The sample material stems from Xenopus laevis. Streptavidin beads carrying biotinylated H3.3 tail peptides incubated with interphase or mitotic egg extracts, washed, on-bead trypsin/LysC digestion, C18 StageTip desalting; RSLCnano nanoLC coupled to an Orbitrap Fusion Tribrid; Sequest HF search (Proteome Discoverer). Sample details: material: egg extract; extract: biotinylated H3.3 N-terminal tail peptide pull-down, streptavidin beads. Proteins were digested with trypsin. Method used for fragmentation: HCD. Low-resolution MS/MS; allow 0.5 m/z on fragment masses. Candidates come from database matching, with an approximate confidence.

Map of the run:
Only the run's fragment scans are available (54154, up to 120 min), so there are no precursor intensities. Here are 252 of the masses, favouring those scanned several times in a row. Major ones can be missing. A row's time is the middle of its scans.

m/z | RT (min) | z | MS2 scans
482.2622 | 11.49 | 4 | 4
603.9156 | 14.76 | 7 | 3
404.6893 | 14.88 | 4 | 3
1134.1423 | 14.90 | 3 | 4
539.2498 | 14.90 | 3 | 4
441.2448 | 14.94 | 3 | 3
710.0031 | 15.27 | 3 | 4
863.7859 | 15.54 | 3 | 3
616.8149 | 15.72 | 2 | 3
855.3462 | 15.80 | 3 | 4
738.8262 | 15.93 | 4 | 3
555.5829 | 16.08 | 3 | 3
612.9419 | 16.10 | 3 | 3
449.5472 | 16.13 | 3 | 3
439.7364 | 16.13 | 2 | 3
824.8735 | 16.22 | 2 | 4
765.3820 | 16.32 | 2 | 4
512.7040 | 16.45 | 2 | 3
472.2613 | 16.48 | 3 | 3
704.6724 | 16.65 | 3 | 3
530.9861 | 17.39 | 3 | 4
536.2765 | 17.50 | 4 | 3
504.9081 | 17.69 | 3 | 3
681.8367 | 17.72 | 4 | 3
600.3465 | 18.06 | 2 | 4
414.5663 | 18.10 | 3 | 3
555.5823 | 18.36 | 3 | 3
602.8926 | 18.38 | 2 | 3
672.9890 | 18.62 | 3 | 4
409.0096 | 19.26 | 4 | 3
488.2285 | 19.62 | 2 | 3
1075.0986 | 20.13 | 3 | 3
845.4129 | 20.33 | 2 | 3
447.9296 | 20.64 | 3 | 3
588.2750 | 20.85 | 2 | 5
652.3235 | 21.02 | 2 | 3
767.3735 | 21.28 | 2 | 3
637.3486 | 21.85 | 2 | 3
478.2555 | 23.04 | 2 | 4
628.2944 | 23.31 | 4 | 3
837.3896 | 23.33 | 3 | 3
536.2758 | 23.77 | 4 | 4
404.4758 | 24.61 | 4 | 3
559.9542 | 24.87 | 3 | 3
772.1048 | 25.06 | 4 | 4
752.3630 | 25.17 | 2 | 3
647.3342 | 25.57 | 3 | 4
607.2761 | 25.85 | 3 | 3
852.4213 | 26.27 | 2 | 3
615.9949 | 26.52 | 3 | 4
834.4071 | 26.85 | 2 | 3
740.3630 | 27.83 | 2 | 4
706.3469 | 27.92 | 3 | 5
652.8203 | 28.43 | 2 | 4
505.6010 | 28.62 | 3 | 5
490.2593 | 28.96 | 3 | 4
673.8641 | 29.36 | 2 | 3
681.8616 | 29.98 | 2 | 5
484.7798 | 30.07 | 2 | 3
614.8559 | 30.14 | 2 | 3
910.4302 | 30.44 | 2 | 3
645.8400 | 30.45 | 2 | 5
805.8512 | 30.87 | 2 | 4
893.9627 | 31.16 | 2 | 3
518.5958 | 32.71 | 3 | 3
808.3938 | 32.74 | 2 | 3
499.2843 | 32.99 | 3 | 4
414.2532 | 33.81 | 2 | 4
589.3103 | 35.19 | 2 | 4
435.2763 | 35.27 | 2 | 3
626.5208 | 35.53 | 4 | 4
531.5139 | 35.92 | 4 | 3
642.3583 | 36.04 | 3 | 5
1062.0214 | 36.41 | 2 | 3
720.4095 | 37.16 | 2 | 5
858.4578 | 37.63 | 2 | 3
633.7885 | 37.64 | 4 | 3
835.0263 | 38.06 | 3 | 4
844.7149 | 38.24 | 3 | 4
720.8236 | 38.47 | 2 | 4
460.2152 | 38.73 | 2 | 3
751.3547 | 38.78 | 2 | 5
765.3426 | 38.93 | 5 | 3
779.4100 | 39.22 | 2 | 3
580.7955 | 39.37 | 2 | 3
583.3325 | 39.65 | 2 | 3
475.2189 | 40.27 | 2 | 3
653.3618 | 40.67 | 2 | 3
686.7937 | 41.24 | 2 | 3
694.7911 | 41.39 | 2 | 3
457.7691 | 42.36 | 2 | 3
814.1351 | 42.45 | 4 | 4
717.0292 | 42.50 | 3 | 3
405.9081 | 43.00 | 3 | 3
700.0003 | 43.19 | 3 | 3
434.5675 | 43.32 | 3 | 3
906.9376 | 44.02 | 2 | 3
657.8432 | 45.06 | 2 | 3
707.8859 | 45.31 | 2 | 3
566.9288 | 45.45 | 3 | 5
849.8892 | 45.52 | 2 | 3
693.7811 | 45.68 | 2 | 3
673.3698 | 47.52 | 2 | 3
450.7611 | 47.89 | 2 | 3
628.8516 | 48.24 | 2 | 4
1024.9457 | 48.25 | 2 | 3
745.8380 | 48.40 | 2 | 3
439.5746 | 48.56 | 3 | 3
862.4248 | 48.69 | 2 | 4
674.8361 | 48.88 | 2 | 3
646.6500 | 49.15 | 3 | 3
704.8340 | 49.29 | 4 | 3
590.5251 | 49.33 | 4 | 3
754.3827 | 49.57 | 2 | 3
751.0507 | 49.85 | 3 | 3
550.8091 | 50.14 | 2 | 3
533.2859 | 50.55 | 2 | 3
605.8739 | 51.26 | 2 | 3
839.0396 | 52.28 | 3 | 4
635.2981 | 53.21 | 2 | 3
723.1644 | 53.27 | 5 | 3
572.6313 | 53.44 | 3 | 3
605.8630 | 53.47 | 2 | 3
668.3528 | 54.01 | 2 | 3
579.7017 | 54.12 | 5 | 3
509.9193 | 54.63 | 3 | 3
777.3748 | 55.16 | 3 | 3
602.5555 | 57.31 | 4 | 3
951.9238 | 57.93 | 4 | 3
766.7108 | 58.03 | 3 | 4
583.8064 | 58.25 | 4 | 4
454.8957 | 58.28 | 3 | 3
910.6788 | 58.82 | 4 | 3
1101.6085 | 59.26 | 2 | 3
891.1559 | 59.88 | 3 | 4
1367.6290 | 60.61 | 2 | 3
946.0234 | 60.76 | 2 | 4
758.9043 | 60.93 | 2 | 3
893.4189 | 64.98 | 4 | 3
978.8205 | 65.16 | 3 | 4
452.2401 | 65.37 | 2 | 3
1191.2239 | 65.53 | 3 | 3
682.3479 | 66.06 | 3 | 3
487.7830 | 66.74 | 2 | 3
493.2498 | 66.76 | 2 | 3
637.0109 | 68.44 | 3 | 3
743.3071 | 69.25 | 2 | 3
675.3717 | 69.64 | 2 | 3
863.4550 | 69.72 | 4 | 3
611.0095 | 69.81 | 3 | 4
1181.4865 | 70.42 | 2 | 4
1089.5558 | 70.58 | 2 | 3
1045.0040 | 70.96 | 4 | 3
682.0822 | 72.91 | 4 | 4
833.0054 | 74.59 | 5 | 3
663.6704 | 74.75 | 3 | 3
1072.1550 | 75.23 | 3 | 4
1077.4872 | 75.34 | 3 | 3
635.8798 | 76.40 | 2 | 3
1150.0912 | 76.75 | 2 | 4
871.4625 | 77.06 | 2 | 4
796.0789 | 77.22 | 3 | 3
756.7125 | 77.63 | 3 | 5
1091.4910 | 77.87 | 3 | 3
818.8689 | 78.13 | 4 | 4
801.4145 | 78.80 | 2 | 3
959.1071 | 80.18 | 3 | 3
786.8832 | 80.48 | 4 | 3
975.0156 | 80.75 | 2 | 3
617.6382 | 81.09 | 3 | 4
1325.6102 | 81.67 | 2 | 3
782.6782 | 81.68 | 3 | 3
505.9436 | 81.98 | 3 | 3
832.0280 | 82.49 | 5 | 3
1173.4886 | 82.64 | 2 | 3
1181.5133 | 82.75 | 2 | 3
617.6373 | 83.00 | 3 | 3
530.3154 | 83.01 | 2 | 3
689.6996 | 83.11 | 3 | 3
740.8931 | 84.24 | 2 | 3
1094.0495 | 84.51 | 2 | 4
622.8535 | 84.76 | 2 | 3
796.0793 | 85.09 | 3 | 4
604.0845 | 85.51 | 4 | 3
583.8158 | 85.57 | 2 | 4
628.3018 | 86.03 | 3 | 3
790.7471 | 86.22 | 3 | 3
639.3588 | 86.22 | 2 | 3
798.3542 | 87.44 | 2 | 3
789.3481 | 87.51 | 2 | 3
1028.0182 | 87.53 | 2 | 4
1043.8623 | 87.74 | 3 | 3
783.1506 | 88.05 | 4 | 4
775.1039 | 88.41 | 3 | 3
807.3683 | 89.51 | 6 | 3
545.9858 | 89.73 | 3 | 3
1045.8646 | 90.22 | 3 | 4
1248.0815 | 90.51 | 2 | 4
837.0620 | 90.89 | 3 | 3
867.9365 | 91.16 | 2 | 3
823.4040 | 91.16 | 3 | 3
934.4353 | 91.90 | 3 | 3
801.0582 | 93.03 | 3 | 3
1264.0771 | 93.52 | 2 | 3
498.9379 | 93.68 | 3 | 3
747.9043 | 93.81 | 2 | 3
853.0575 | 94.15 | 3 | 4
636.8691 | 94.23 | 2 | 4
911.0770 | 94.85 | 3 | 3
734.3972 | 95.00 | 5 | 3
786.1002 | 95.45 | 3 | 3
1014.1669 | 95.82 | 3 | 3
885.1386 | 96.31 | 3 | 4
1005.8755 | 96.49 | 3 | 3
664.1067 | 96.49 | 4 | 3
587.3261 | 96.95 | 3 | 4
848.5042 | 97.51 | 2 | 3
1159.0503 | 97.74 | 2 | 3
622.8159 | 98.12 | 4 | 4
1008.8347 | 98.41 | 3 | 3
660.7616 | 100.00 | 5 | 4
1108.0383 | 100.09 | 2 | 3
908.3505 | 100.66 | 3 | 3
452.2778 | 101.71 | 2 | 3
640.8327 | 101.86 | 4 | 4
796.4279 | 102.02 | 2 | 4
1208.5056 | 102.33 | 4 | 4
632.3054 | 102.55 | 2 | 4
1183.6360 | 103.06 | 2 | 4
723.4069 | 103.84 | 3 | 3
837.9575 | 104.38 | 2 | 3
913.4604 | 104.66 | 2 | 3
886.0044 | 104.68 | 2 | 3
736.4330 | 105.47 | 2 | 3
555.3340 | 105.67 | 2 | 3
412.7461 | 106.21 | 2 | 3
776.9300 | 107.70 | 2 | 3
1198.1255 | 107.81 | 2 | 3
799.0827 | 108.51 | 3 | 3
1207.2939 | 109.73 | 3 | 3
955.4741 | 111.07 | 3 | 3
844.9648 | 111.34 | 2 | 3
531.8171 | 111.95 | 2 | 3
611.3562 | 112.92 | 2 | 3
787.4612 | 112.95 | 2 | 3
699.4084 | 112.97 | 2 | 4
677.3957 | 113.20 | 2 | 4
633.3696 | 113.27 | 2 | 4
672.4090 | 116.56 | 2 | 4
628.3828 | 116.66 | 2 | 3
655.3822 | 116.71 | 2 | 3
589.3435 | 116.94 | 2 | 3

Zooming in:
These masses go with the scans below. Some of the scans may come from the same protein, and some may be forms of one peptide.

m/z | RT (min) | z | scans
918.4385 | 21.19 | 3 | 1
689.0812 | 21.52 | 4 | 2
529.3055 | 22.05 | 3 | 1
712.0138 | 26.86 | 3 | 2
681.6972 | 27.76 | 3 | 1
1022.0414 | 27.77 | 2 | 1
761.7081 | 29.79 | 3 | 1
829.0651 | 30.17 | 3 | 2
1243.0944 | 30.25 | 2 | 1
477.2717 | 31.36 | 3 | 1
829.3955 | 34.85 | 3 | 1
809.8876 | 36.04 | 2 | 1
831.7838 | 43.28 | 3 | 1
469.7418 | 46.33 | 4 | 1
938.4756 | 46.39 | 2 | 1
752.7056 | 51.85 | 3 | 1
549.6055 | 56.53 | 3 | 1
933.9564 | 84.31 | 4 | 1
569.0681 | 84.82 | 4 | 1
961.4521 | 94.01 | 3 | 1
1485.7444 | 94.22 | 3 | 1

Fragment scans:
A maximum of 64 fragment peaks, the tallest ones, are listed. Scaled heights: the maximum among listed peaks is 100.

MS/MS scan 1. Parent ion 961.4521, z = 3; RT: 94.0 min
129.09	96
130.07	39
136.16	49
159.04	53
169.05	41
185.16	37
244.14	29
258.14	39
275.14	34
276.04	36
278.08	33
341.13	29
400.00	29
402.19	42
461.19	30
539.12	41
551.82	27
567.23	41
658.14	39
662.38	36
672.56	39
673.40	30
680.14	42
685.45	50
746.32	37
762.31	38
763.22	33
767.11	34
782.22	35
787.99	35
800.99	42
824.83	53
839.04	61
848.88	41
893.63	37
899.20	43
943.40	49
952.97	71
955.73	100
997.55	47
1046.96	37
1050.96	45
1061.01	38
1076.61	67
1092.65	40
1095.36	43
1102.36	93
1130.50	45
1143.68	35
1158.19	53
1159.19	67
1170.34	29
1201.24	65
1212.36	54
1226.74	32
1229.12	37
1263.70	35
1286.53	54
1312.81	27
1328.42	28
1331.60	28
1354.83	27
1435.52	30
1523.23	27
Peak identities: 275.14 y_2 | 461.19 y_3 | 762.31 y_5 | 1102.36 y_18^2 | 567.23 b_6 | 680.14 b_7 | 341.13 b_7^2 | 839.04 b_16^2 | 1061.01 b_20^2 | 129.09 y_1-H2O | 955.73 prec-H2O^3 | 159.04 Imm-W
What it could be:
* ADSGVHLSVIDDSNEHMLTVWDWQK, probability 90%
Source protein: Echinoderm microtubule-associated protein-like 4 (eml4, Q2TAF3)

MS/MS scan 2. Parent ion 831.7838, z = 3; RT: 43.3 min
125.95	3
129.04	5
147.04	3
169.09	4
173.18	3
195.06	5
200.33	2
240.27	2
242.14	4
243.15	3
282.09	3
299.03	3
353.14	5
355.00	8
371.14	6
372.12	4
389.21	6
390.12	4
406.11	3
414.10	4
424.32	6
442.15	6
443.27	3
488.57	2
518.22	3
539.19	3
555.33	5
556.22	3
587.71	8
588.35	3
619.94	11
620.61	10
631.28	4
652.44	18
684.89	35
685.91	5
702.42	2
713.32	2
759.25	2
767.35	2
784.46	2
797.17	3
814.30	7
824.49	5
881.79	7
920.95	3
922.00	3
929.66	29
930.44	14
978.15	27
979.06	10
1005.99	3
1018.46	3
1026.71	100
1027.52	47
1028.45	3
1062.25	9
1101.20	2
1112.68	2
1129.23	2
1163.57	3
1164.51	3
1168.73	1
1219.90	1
Peak identities: 929.66 y_18^2 | 619.94 y_18^3 | 978.15 y_19^2 | 652.44 y_19^3 | 1026.71 y_20^2 | 684.89 y_20^3 | 1062.25 y_21^2 | 1112.68 y_22^2 | 169.09 b_2 | 371.14 b_4 | 442.15 b_5 | 539.19 b_6 | 353.14 b_4-H2O | 424.32 b_5-H2O
What it could be:
* APTTAPPPPPPIRPGQSGPPPPPNR, probability 90%
Source protein: Neural Wiskott-Aldrich syndrome protein isoform X1 (wasl.S, A0A8J1MTW5)

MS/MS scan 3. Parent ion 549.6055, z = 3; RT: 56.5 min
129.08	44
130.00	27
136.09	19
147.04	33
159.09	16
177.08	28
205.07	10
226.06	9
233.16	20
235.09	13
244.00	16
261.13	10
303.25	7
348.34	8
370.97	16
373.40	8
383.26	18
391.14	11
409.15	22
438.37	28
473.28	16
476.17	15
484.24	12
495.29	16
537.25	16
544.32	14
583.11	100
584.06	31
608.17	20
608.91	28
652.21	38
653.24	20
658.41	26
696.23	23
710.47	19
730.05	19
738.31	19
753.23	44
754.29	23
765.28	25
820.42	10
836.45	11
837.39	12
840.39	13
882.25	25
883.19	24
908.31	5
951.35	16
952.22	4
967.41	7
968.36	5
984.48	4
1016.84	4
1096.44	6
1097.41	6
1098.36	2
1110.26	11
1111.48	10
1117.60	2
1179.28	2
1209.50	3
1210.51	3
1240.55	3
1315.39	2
Peak identities: 147.04 y_1 | 409.15 y_3 | 205.07 y_3^2 | 537.25 y_4 | 652.21 y_5 | 765.28 y_6 | 383.26 y_6^2 | 951.35 y_8 | 476.17 y_8^2 | 370.97 b_3 | 583.11 b_5 | 696.23 b_6 | 753.23 b_7 | 882.25 b_8 | 1110.26 b_10 | 129.08 y_1-H2O | 244.00 y_2-H2O | 391.14 y_3-H2O | 967.41 a_9 | 584.06 b_5 13C | 653.24 y_5 13C | 754.29 b_7 13C | 952.22 y_8 13C
What it could be:
* [Acetyl]-GDRPDLGEIDKFDK, probability 99%
Source protein: Thymosin beta (LOC108706821, A0A1L8HMZ9)

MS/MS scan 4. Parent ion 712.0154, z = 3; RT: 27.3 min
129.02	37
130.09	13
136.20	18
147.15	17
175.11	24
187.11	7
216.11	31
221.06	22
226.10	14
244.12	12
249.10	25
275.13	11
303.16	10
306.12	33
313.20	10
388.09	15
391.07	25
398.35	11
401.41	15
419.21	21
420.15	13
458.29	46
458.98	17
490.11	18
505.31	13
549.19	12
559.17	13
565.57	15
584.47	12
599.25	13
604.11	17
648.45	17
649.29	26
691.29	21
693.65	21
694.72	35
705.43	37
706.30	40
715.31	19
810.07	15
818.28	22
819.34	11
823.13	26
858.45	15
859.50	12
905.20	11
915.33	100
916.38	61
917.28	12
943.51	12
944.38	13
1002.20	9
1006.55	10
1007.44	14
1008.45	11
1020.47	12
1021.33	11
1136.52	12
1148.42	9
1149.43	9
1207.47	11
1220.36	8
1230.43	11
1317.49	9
Peak identities: 175.11 y_1 | 458.29 y_8^2 | 715.31 y_13^2 | 823.13 y_15^2 | 858.45 y_16^2 | 249.10 b_2 | 306.12 b_3 | 419.21 b_4 | 490.11 b_5 | 705.43 b_7 | 1020.47 b_10 | 1148.42 b_11 | 559.17 b_6-H2O | 221.06 a_2 | 818.28 y_7 or b_8 | 915.33 y_8 or y_17^2 | 706.30 prec-H2O^3
What it could be:
* [Gln->pyro-Glu]-QHGLASQLSDQAPQSENKGR, probability 99%
Source protein: OTU domain-containing protein 4 (otud4.S, A0A8J0UAY6)

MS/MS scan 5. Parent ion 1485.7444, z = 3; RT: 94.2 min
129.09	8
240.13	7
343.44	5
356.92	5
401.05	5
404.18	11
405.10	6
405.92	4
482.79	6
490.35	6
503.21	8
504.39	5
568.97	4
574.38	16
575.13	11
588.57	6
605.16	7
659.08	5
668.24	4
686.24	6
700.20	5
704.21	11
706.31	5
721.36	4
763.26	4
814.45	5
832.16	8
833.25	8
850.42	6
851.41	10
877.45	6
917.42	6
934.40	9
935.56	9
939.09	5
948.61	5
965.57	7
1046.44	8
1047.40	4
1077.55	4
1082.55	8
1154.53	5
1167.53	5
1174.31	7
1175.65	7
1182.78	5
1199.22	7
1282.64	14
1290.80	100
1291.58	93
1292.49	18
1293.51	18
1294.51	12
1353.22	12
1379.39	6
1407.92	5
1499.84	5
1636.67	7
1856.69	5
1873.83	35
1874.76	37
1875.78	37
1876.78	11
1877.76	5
Peak identities: none
What it could be: unassigned

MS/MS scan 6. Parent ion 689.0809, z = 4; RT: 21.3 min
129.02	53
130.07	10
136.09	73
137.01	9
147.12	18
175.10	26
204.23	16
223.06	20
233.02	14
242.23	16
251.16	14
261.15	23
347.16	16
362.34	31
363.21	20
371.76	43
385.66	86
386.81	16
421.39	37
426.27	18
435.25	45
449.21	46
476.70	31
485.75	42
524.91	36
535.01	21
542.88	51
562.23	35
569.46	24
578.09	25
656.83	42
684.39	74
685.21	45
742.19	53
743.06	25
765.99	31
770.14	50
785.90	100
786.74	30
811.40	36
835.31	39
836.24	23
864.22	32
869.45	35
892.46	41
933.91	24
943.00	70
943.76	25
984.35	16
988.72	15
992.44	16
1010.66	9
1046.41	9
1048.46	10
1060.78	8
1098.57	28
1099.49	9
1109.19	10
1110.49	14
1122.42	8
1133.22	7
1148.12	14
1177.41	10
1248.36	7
Peak identities: 147.12 y_1 | 204.23 y_2 | 261.15 y_3 | 362.34 y_4 | 449.21 y_5 | 562.23 y_6 | 984.35 y_10 | 1098.57 y_11 | 742.19 y_14^2 | 785.90 y_15^2 | 892.46 y_17^2 | 992.44 y_19^2 | 1148.12 y_22^2 | 765.99 y_22^3 | 811.40 y_23^3 | 864.22 y_25^3 | 251.16 b_2 | 770.14 b_7 | 385.66 b_7^2 | 485.75 b_9^2 | 542.88 b_10^2 | 129.02 y_1-H2O | 233.02 b_2-H2O | 223.06 a_2 | 435.25 b_8^2 or y_9^2 | 835.31 y_16^2 or y_24^3 | 869.45 y_9 or b_8 | 933.91 b_17-H2O^2 or y_18-H2O^2 | 943.00 y_18^2 or b_17^2 | 136.09 Imm-Y | 1099.49 y_11 13C
What it could be:
* YSAHSSHVTNVSFTHNDGHLISTGGK, probability 99%
Source protein: Echinoderm microtubule-associated protein-like 4 (eml4, Q2TAF3)

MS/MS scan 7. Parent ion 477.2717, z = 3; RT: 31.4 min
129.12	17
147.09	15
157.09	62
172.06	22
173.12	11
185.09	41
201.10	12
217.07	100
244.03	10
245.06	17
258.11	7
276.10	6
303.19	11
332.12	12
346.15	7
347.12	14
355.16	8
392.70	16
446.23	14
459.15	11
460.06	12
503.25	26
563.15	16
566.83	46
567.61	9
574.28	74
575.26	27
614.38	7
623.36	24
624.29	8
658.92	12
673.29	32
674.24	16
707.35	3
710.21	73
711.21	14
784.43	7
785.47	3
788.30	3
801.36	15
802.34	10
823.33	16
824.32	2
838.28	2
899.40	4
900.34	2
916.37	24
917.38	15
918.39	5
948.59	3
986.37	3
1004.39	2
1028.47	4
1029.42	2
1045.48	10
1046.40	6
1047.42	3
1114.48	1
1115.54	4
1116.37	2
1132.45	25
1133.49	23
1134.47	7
Peak identities: 147.09 y_1 | 303.19 y_2 | 503.25 y_4 | 574.28 y_5 | 673.29 y_6 | 801.36 y_7 | 916.37 y_8 | 459.15 y_8^2 | 1045.48 y_9 | 1132.45 y_10 | 566.83 y_10^2 | 623.36 y_11^2 | 658.92 y_12^2 | 185.09 b_2 | 1028.47 b_10 | 784.43 y_7-NH3 | 1114.48 y_10-H2O | 1115.54 y_10-NH3 | 614.38 y_11-H2O^2 | 838.28 b_8-H2O | 157.09 a_2 | 575.26 y_5 13C | 674.24 y_6 13C | 785.47 y_7-NH3 13C | 802.34 y_7 13C | 917.38 y_8 13C | 1029.42 b_10 13C | 1046.40 y_9 13C | 1116.37 y_10-NH3 13C
What it could be:
* LAISEDQVATVRK, probability 99%
Source protein: Echinoderm microtubule-associated protein-like 4 (eml4, Q2TAF3)

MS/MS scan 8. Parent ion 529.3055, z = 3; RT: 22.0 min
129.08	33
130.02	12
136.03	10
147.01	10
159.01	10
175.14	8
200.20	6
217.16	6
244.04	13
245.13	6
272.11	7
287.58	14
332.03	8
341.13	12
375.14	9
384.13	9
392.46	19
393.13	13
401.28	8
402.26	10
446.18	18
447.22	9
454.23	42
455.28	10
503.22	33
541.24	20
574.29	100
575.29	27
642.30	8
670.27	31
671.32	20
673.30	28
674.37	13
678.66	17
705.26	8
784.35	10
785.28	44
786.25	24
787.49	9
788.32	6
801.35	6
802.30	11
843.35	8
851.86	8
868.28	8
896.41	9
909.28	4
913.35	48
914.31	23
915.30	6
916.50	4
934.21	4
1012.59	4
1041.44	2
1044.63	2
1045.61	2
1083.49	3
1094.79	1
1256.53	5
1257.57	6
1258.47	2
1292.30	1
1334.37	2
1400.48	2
Compared with scan 7, the neutral mass is about 156.10 Da heavier. Recurring here: scan 7's y_1, y_4, y_5, y_6 and y_7. Shifted by that mass: that scan's b_2 to 341.13 (b_3 here).
Peak identities: 147.01 y_1 | 402.26 y_3 | 503.22 y_4 | 574.29 y_5 | 287.58 y_5^2 | 673.30 y_6 | 801.35 y_7 | 401.28 y_7^2 | 136.03 b_2^2 | 341.13 b_3 | 454.23 b_4 | 541.24 b_5 | 670.27 b_6 | 785.28 b_7 | 393.13 b_7^2 | 913.35 b_8 | 1012.59 b_9 | 1083.49 b_10 | 784.35 y_7-NH3 | 129.08 a_1 or y_1-H2O | 384.13 y_3-H2O or b_7-H2O^2 | 455.28 b_4 13C | 575.29 y_5 13C | 674.37 y_6 13C | 786.25 b_7 13C | 914.31 b_8 13C
What it could be:
* RLAISEDQVATVRK, probability 99%
Source protein: Echinoderm microtubule-associated protein-like 4 (eml4, Q2TAF3)

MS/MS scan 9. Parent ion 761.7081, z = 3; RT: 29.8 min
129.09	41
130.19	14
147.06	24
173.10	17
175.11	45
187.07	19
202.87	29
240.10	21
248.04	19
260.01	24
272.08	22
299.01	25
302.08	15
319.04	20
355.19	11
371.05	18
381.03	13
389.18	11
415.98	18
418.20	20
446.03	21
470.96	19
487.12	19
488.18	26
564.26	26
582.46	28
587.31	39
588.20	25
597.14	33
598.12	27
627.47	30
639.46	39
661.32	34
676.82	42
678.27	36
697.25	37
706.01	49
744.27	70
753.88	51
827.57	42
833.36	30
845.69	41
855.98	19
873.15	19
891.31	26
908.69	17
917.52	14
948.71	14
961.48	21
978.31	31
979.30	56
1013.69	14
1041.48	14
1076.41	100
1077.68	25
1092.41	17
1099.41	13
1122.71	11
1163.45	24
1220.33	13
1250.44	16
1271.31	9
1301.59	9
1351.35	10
Peak identities: 147.06 y_1 | 248.04 y_2 | 319.04 y_3 | 706.01 y_7 | 891.31 y_9 | 446.03 y_9^2 | 978.31 y_10 | 1041.48 y_20^2 | 202.87 b_2 | 260.01 b_3 | 597.14 b_11^2 | 697.25 b_13^2 | 753.88 b_14^2 | 129.09 y_1-H2O | 302.08 y_3-NH3 | 371.05 b_4-H2O | 175.11 a_2 | 389.18 b_4 or y_8^2
What it could be:
* SDGEDLKDKGFISNASTAQATK, probability 99%
Source protein: OTU domain-containing protein 4 (otud4.S, A0A8J0UAY6)

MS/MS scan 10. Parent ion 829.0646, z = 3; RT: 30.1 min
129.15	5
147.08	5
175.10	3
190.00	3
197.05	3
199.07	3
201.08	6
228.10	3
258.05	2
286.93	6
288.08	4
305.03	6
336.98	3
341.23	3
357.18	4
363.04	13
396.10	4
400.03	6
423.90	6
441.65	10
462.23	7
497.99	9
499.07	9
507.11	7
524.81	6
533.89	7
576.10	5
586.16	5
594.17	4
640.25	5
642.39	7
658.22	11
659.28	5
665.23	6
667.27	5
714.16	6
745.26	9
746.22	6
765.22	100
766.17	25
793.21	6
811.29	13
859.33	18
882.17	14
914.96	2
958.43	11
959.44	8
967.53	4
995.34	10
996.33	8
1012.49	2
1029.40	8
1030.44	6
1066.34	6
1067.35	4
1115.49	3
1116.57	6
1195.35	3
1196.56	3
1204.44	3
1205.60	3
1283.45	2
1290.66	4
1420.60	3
Peak identities: 147.08 y_1 | 363.04 y_3 | 462.23 y_4 | 658.22 y_6 | 745.26 y_7 | 859.33 y_8 | 958.43 y_9 | 1029.40 y_10 | 1116.57 y_11 | 1290.66 y_13 | 882.17 b_8 | 441.65 b_8^2 | 995.34 b_9 | 497.99 b_9^2 | 1066.34 b_10 | 1195.35 b_11 | 258.05 y_2-H2O | 640.25 y_6-H2O | 659.28 y_6 13C | 959.44 y_9 13C | 996.33 b_9 13C | 1030.44 y_10 13C | 1067.35 b_10 13C
What it could be:
* VSHSQNDNIAESSSAVNSPVVSEK, probability 99%
Source protein: Echinoderm microtubule-associated protein-like 4 (eml4, Q2TAF3)

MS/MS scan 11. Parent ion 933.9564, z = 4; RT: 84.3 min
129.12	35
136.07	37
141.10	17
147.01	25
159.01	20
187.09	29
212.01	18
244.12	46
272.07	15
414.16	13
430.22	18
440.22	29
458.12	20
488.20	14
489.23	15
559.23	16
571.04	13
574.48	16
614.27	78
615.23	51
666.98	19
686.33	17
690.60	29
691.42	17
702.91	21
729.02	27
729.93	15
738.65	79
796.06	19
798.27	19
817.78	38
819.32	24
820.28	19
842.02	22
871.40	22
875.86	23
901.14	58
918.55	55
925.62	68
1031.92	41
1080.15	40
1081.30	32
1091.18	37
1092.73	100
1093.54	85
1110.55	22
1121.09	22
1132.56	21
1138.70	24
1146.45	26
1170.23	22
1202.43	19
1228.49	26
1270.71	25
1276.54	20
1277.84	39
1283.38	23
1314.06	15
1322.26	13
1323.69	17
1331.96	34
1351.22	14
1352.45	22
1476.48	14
Peak identities: 147.01 y_1 | 614.27 y_5 | 1080.15 y_19^2 | 1283.38 y_23^2 | 1092.73 y_29^3 | 187.09 b_2 | 458.12 b_5 | 738.65 b_14^2 | 1331.96 b_25^2 | 129.12 y_1-H2O | 440.22 b_5-H2O | 272.07 a_3 | 430.22 a_5 | 159.01 Imm-W
What it could be:
* ADIGTPSNFQHIGHVGWDPNTGFDVNNLDPELKK, probability 90%
Source protein: Neural Wiskott-Aldrich syndrome protein isoform X1 (wasl.S, A0A8J1MTW5)

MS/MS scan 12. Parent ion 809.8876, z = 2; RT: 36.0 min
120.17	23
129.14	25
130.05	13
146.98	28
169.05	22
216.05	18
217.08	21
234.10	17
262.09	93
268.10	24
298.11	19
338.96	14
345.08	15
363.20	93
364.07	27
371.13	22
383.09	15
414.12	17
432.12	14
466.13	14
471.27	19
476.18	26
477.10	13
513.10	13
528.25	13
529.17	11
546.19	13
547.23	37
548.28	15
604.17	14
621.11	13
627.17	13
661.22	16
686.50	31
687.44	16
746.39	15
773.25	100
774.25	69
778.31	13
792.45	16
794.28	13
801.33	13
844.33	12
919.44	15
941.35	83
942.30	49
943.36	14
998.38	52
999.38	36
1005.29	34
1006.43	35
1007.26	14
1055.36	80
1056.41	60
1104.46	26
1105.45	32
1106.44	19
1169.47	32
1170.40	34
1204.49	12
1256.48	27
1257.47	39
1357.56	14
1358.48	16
Peak identities: 146.98 y_1 | 476.18 y_4 | 547.23 y_5 | 773.25 y_7 | 844.33 y_8 | 941.35 y_9 | 471.27 y_9^2 | 998.38 y_10 | 1055.36 y_11 | 528.25 y_11^2 | 1169.47 y_12 | 621.11 b_6 | 943.36 b_10 | 432.12 b_4-H2O | 546.19 b_5-H2O | 604.17 b_6-NH3 | 661.22 b_7-NH3 | 234.10 a_2 | 262.09 y_2 or b_2 | 345.08 b_3-H2O or y_3-H2O | 363.20 y_3 or b_3 | 1256.48 y_13 or b_13 | 1357.56 y_14 or b_14 | 548.28 y_5 13C | 942.30 y_9 13C | 999.38 y_10 13C | 1056.41 y_11 13C
What it could be:
* FNTSNGGPAPEAITDK, probability 99%
Source protein: EF-hand calcium-binding domain-containing protein 7 (XELAEV_18022995mg, A0A974D485)

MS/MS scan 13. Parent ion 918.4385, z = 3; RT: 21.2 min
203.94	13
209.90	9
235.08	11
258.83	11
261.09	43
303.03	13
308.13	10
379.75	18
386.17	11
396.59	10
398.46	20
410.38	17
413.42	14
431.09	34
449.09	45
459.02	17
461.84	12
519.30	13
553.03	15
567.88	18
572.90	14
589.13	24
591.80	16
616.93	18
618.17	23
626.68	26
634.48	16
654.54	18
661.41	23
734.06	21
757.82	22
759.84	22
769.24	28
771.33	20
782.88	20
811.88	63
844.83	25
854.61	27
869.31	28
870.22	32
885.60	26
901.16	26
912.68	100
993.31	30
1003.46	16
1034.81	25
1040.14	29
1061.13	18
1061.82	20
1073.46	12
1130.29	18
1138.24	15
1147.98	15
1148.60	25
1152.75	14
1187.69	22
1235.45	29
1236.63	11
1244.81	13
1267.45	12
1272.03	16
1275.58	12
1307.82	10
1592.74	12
Same neutral mass as scan 6, in a different charge state and at about the same time. The peaks in common include that scan's y_2, y_3, y_5, y_22^2 and y_23^3.
Peak identities: 203.94 y_2 | 261.09 y_3 | 449.09 y_5 | 1235.45 y_12 | 618.17 y_12^2 | 1061.13 y_20^2 | 1147.98 y_22^2 | 811.88 y_23^3 | 459.02 b_4 | 759.84 b_14^2 | 885.60 b_16^2 | 1040.14 b_19^2 | 769.24 b_21^3 | 1275.58 b_24^2 | 870.22 b_25^3 | 431.09 a_4 or y_5-H2O | 869.31 b_8 or y_9 | 912.68 prec-H2O^3 | 1236.63 y_12 13C
What it could be:
* YSAHSSHVTNVSFTHNDGHLISTGGK, probability 90%
Source protein: Echinoderm microtubule-associated protein-like 4 (eml4, Q2TAF3)

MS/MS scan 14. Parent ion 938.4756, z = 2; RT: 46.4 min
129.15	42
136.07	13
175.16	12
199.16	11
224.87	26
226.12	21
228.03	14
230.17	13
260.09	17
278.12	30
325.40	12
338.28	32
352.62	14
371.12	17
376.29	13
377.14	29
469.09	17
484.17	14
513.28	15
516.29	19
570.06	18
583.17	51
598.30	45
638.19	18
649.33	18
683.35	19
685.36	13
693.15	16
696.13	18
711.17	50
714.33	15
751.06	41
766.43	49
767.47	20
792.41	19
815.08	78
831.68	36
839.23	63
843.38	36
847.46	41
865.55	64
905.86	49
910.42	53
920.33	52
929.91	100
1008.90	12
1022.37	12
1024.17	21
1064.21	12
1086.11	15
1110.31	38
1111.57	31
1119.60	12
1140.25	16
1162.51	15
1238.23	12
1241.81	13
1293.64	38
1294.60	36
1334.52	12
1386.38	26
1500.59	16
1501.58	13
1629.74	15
Relative to scan 3, the neutral mass is about 229.14 Da heavier. Shared peaks include scan 3's b_3, b_5, b_6 and b_10. Shifted by that mass: that scan's y_1 to 376.29 (y_3 here), y_3 to 638.19 (y_5 here), y_4 to 766.43 (y_6 here).
Peak identities: 376.29 y_3 | 638.19 y_5 | 766.43 y_6 | 1293.64 y_11 | 831.68 y_14^2 | 371.12 b_3 | 583.17 b_5 | 696.13 b_6 | 1110.31 b_10 | 1500.59 b_13 | 751.06 b_13^2 | 815.08 b_14^2 | 865.55 b_15^2 | 129.15 y_1-H2O | 230.17 y_2-H2O | 1162.51 y_10-H2O | 767.47 y_6 13C | 1294.60 y_11 13C | 1501.58 b_13 13C
What it could be:
* [Acetyl]-GDRPDLGEIDKFDKTK, probability 99%
Source protein: Thymosin beta (LOC108706821, A0A1L8HMZ9)

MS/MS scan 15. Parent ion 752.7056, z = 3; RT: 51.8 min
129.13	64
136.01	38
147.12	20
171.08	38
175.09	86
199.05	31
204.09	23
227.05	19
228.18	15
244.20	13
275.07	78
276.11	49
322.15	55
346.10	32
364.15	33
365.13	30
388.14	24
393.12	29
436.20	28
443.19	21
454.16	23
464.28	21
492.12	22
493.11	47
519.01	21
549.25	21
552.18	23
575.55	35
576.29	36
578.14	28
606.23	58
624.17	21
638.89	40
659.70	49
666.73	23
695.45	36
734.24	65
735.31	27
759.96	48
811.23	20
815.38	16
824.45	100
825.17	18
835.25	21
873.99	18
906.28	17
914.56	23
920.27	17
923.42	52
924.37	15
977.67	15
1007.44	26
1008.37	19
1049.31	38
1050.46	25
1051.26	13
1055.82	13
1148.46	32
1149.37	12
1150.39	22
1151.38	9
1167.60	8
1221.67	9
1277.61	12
Peak identities: 147.12 y_1 | 493.11 y_4 | 835.25 y_8 | 906.28 y_9 | 1007.44 y_10 | 1277.61 y_13 | 519.01 b_10^2 | 1150.39 b_11 | 575.55 b_11^2 | 1055.82 b_21^2 | 129.13 y_1-H2O | 578.14 b_5-NH3 | 1008.37 y_10 13C | 1151.38 b_11 13C
What it could be:
* DADRHVGDLGNVTAEGGVAQFK, probability 90%
Source protein: Superoxide dismutase [Cu-Zn] A (sod1-a, P13926)

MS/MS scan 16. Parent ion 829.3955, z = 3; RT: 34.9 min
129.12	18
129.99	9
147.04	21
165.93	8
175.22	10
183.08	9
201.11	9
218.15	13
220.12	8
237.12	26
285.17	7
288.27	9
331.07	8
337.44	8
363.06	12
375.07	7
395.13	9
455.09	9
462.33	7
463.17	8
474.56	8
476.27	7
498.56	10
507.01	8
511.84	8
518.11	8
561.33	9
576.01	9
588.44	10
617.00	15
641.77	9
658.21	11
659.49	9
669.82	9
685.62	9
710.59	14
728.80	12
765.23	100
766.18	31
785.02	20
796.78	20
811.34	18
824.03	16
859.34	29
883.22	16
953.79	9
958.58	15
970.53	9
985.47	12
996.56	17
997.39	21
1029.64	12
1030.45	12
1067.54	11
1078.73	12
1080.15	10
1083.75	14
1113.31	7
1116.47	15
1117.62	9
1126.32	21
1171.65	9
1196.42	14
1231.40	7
Peak identities: 147.04 y_1 | 363.06 y_3 | 462.33 y_4 | 561.33 y_5 | 658.21 y_6 | 859.34 y_8 | 1116.47 y_11 | 710.59 y_14^2 | 883.22 b_8 | 498.56 b_9^2 | 1196.42 b_11 | 685.62 b_13^2 | 765.23 b_15^2 | 1117.62 y_11 13C
What it could be:
* VSHSQNDN[Deamidated]IAESSSAVNSPVVSEK, probability 45%
* VSHSQN[Deamidated]DNIAESSSAVNSPVVSEK, probability 35%
* VSHSQ[Deamidated]NDNIAESSSAVNSPVVSEK, probability 20%
Source protein: Echinoderm microtubule-associated protein-like 4 (eml4, Q2TAF3)

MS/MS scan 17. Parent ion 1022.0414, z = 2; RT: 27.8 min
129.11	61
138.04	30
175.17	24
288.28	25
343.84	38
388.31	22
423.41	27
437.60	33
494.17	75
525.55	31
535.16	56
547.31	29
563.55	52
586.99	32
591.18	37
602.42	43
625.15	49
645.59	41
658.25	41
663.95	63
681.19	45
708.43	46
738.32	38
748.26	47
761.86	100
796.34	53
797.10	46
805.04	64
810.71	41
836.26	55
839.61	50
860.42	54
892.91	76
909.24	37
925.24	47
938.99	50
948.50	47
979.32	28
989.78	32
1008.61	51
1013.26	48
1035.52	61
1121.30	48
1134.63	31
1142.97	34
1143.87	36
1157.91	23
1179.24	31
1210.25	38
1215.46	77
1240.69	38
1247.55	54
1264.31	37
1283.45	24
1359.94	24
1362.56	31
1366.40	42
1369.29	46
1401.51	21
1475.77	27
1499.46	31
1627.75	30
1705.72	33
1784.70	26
Peak identities: 423.41 y_3 | 738.32 y_6 | 1035.52 y_9 | 1134.63 y_10 | 1247.55 y_11 | 1362.56 y_12 | 1627.75 y_14 | 288.28 b_3 | 681.19 b_6 | 796.34 b_7 | 909.24 b_8 | 1008.61 b_9 | 129.11 y_1-H2O | 388.31 a_4 | 1013.26 prec-H2O^2
What it could be:
* ATDKHKDIVISPEGEYIK, probability 99%
Source protein: Echinoderm microtubule-associated protein-like 4 (eml4, Q2TAF3)

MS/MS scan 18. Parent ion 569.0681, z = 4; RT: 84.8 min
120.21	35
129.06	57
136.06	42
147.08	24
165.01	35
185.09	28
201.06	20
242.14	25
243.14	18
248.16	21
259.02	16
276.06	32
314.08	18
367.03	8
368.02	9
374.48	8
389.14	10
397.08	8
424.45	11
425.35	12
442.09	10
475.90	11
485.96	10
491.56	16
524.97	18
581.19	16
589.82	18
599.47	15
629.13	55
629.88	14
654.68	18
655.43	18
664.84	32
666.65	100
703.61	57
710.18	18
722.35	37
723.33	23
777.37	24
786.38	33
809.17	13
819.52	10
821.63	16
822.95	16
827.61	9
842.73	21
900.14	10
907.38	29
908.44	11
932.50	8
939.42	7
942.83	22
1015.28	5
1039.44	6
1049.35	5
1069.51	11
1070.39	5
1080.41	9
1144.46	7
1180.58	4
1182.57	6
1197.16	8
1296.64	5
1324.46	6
Peak identities: 147.08 y_1 | 248.16 y_2 | 1144.46 y_9 | 664.84 y_11^2 | 722.35 y_12^2 | 786.38 y_13^2 | 524.97 y_13^3 | 907.38 y_15^2 | 942.83 y_16^2 | 666.65 y_17^3 | 276.06 b_2 | 389.14 b_3 | 129.06 y_1-H2O | 777.37 y_13-H2O^2 | 259.02 b_2-NH3 | 442.09 b_4-H2O | 827.61 b_14-H2O^2 | 629.13 y_16^3 or y_10^2 | 120.21 Imm-F
What it could be:
* FQLAELKDALEQREQLLTK, probability 99%
Source protein: Leucine-rich repeat flightless-interacting protein 1 (XELAEV_18047266mg, A0A974BV88)

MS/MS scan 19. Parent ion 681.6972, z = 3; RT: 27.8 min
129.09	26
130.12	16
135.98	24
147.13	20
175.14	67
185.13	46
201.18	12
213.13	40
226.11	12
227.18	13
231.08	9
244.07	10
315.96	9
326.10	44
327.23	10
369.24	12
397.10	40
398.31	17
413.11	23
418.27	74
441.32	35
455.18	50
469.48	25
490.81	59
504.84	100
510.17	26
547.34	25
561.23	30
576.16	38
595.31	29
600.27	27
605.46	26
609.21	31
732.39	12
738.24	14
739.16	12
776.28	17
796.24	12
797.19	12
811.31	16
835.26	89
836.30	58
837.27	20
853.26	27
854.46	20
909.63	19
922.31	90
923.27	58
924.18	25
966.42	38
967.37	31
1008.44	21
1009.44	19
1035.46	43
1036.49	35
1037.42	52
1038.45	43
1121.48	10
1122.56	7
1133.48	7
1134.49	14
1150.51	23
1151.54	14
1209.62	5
The same neutral mass as scan 17, at another charge and at about the same time. Recurring here: scan 17's b_7, b_9, y_6, y_9 and y_10.
Peak identities: 147.13 y_1 | 609.21 y_5 | 738.24 y_6 | 835.26 y_7 | 418.27 y_7^2 | 922.31 y_8 | 1035.46 y_9 | 1134.49 y_10 | 796.24 b_7 | 455.18 b_8^2 | 1008.44 b_9 | 504.84 b_9^2 | 1121.48 b_10 | 561.23 b_10^2 | 811.31 b_15^2 | 595.31 b_16^3 | 129.09 y_1-H2O | 135.98 Imm-Y | 836.30 y_7 13C | 923.27 y_8 13C | 1036.49 y_9 13C | 1122.56 b_10 13C
What it could be:
* ATDKHKDIVISPEGEYIK, probability 99%
Source protein: Echinoderm microtubule-associated protein-like 4 (eml4, Q2TAF3)

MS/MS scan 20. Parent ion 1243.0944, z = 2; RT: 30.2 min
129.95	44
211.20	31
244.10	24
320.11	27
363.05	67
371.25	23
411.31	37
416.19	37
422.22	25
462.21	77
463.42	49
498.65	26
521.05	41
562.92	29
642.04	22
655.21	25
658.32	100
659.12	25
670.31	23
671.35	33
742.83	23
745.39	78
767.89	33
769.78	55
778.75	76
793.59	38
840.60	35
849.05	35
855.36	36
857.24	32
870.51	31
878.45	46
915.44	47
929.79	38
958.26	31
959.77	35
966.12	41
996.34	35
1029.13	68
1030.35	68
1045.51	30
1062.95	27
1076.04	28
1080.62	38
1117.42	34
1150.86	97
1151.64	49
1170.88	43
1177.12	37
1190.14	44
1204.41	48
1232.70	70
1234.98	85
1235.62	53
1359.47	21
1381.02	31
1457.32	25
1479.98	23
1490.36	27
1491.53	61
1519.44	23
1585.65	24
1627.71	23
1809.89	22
Same neutral mass as scan 10, at another charge and at about the same time. Shared peaks include that scan's y_3, y_4, y_6 and y_7.
Peak identities: 363.05 y_3 | 462.21 y_4 | 658.32 y_6 | 745.39 y_7 | 642.04 b_12^2 | 1809.89 b_18-H2O | 659.12 y_6 13C
What it could be:
* VSHSQNDNIAESSSAVNSPVVSEK, probability 90%
Source protein: Echinoderm microtubule-associated protein-like 4 (eml4, Q2TAF3)

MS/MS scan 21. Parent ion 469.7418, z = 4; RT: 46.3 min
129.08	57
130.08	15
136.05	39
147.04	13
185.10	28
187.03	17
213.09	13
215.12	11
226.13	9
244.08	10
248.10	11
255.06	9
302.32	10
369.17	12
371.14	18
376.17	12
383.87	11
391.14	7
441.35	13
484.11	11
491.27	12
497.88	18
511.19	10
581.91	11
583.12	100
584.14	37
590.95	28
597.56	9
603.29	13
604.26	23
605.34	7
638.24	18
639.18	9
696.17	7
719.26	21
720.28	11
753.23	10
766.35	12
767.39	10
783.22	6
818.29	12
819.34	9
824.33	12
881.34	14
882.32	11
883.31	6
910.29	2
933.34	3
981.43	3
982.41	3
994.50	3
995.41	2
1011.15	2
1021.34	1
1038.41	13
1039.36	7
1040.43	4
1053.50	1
Same neutral mass as scan 14, at another charge and at about the same time. Shared peaks include scan 14's b_3, b_5, b_6, y_3, y_5 and y_6.
Peak identities: 147.04 y_1 | 248.10 y_2 | 376.17 y_3 | 491.27 y_4 | 638.24 y_5 | 766.35 y_6 | 383.87 y_6^2 | 881.34 y_7 | 994.50 y_8 | 497.88 y_8^2 | 590.95 y_10^2 | 215.12 b_2 | 371.14 b_3 | 583.12 b_5 | 696.17 b_6 | 753.23 b_7 | 995.41 b_9 | 129.08 y_1-H2O | 581.91 y_10-H2O^2 | 187.03 a_2 | 584.14 b_5 13C | 639.18 y_5 13C
What it could be:
* [Acetyl]-GDRPDLGEIDKFDKTK, probability 99%
Source protein: Thymosin beta (LOC108706821, A0A1L8HMZ9)

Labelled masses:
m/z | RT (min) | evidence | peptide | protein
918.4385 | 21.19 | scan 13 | YSAHSSHVTNVSFTHNDGHLISTGGK | eml4
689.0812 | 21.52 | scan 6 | YSAHSSHVTNVSFTHNDGHLISTGGK | eml4
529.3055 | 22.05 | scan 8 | RLAISEDQVATVRK | eml4
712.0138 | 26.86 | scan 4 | [Gln->pyro-Glu]-QHGLASQLSDQAPQSENKGR | otud4.S
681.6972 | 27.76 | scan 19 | ATDKHKDIVISPEGEYIK | eml4
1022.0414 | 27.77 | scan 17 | ATDKHKDIVISPEGEYIK | eml4
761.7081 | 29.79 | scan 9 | SDGEDLKDKGFISNASTAQATK | otud4.S
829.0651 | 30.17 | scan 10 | VSHSQNDNIAESSSAVNSPVVSEK | eml4
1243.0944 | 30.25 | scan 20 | VSHSQNDNIAESSSAVNSPVVSEK | eml4
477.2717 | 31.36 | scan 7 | LAISEDQVATVRK | eml4
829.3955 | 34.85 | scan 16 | VSHSQNDN[Deamidated]IAESSSAVNSPVVSEK (site uncertain) | eml4
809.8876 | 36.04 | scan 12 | FNTSNGGPAPEAITDK | EF-hand calcium-binding domain-containing protein 7 (A0A974D485)
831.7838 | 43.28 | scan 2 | APTTAPPPPPPIRPGQSGPPPPPNR | wasl.S
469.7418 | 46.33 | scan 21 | [Acetyl]-GDRPDLGEIDKFDKTK | Thymosin beta (A0A1L8HMZ9)
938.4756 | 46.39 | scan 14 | [Acetyl]-GDRPDLGEIDKFDKTK | Thymosin beta (A0A1L8HMZ9)
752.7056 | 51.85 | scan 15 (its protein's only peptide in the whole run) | DADRHVGDLGNVTAEGGVAQFK | sod1-a (rests on one peptide)
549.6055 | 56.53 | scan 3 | [Acetyl]-GDRPDLGEIDKFDK | Thymosin beta (A0A1L8HMZ9)
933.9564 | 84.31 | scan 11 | ADIGTPSNFQHIGHVGWDPNTGFDVNNLDPELKK | wasl.S
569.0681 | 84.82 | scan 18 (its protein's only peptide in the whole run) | FQLAELKDALEQREQLLTK | Leucine-rich repeat flightless-interacting protein 1 (A0A974BV88) (rests on one peptide)
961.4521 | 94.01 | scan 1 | ADSGVHLSVIDDSNEHMLTVWDWQK | eml4
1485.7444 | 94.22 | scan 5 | unassigned | -

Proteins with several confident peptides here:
- Scans 1, 6, 7, 8, 10, 13, 16, 17, 19 and 20: 6 peptides of Echinoderm microtubule-associated protein-like 4 (eml4, Q2TAF3). These scans cover residues 51-64, 151-168, 314-338, 772-797 and 810-833 of its 927 residues.
- Scans 2 and 11: 2 peptides of Neural Wiskott-Aldrich syndrome protein isoform X1 (wasl.S, A0A8J1MTW5). These scans cover residues 203-236 and 326-350 of its 515 residues.
- Scans 3, 14 and 21: 2 peptides of Thymosin beta (LOC108706821, A0A1L8HMZ9). These scans cover residues 2-17 of its 41 residues.
- Scans 4 and 9: 2 peptides of OTU domain-containing protein 4 (otud4.S, A0A8J0UAY6). These scans cover residues 393-412 and 507-528 of its 1066 residues.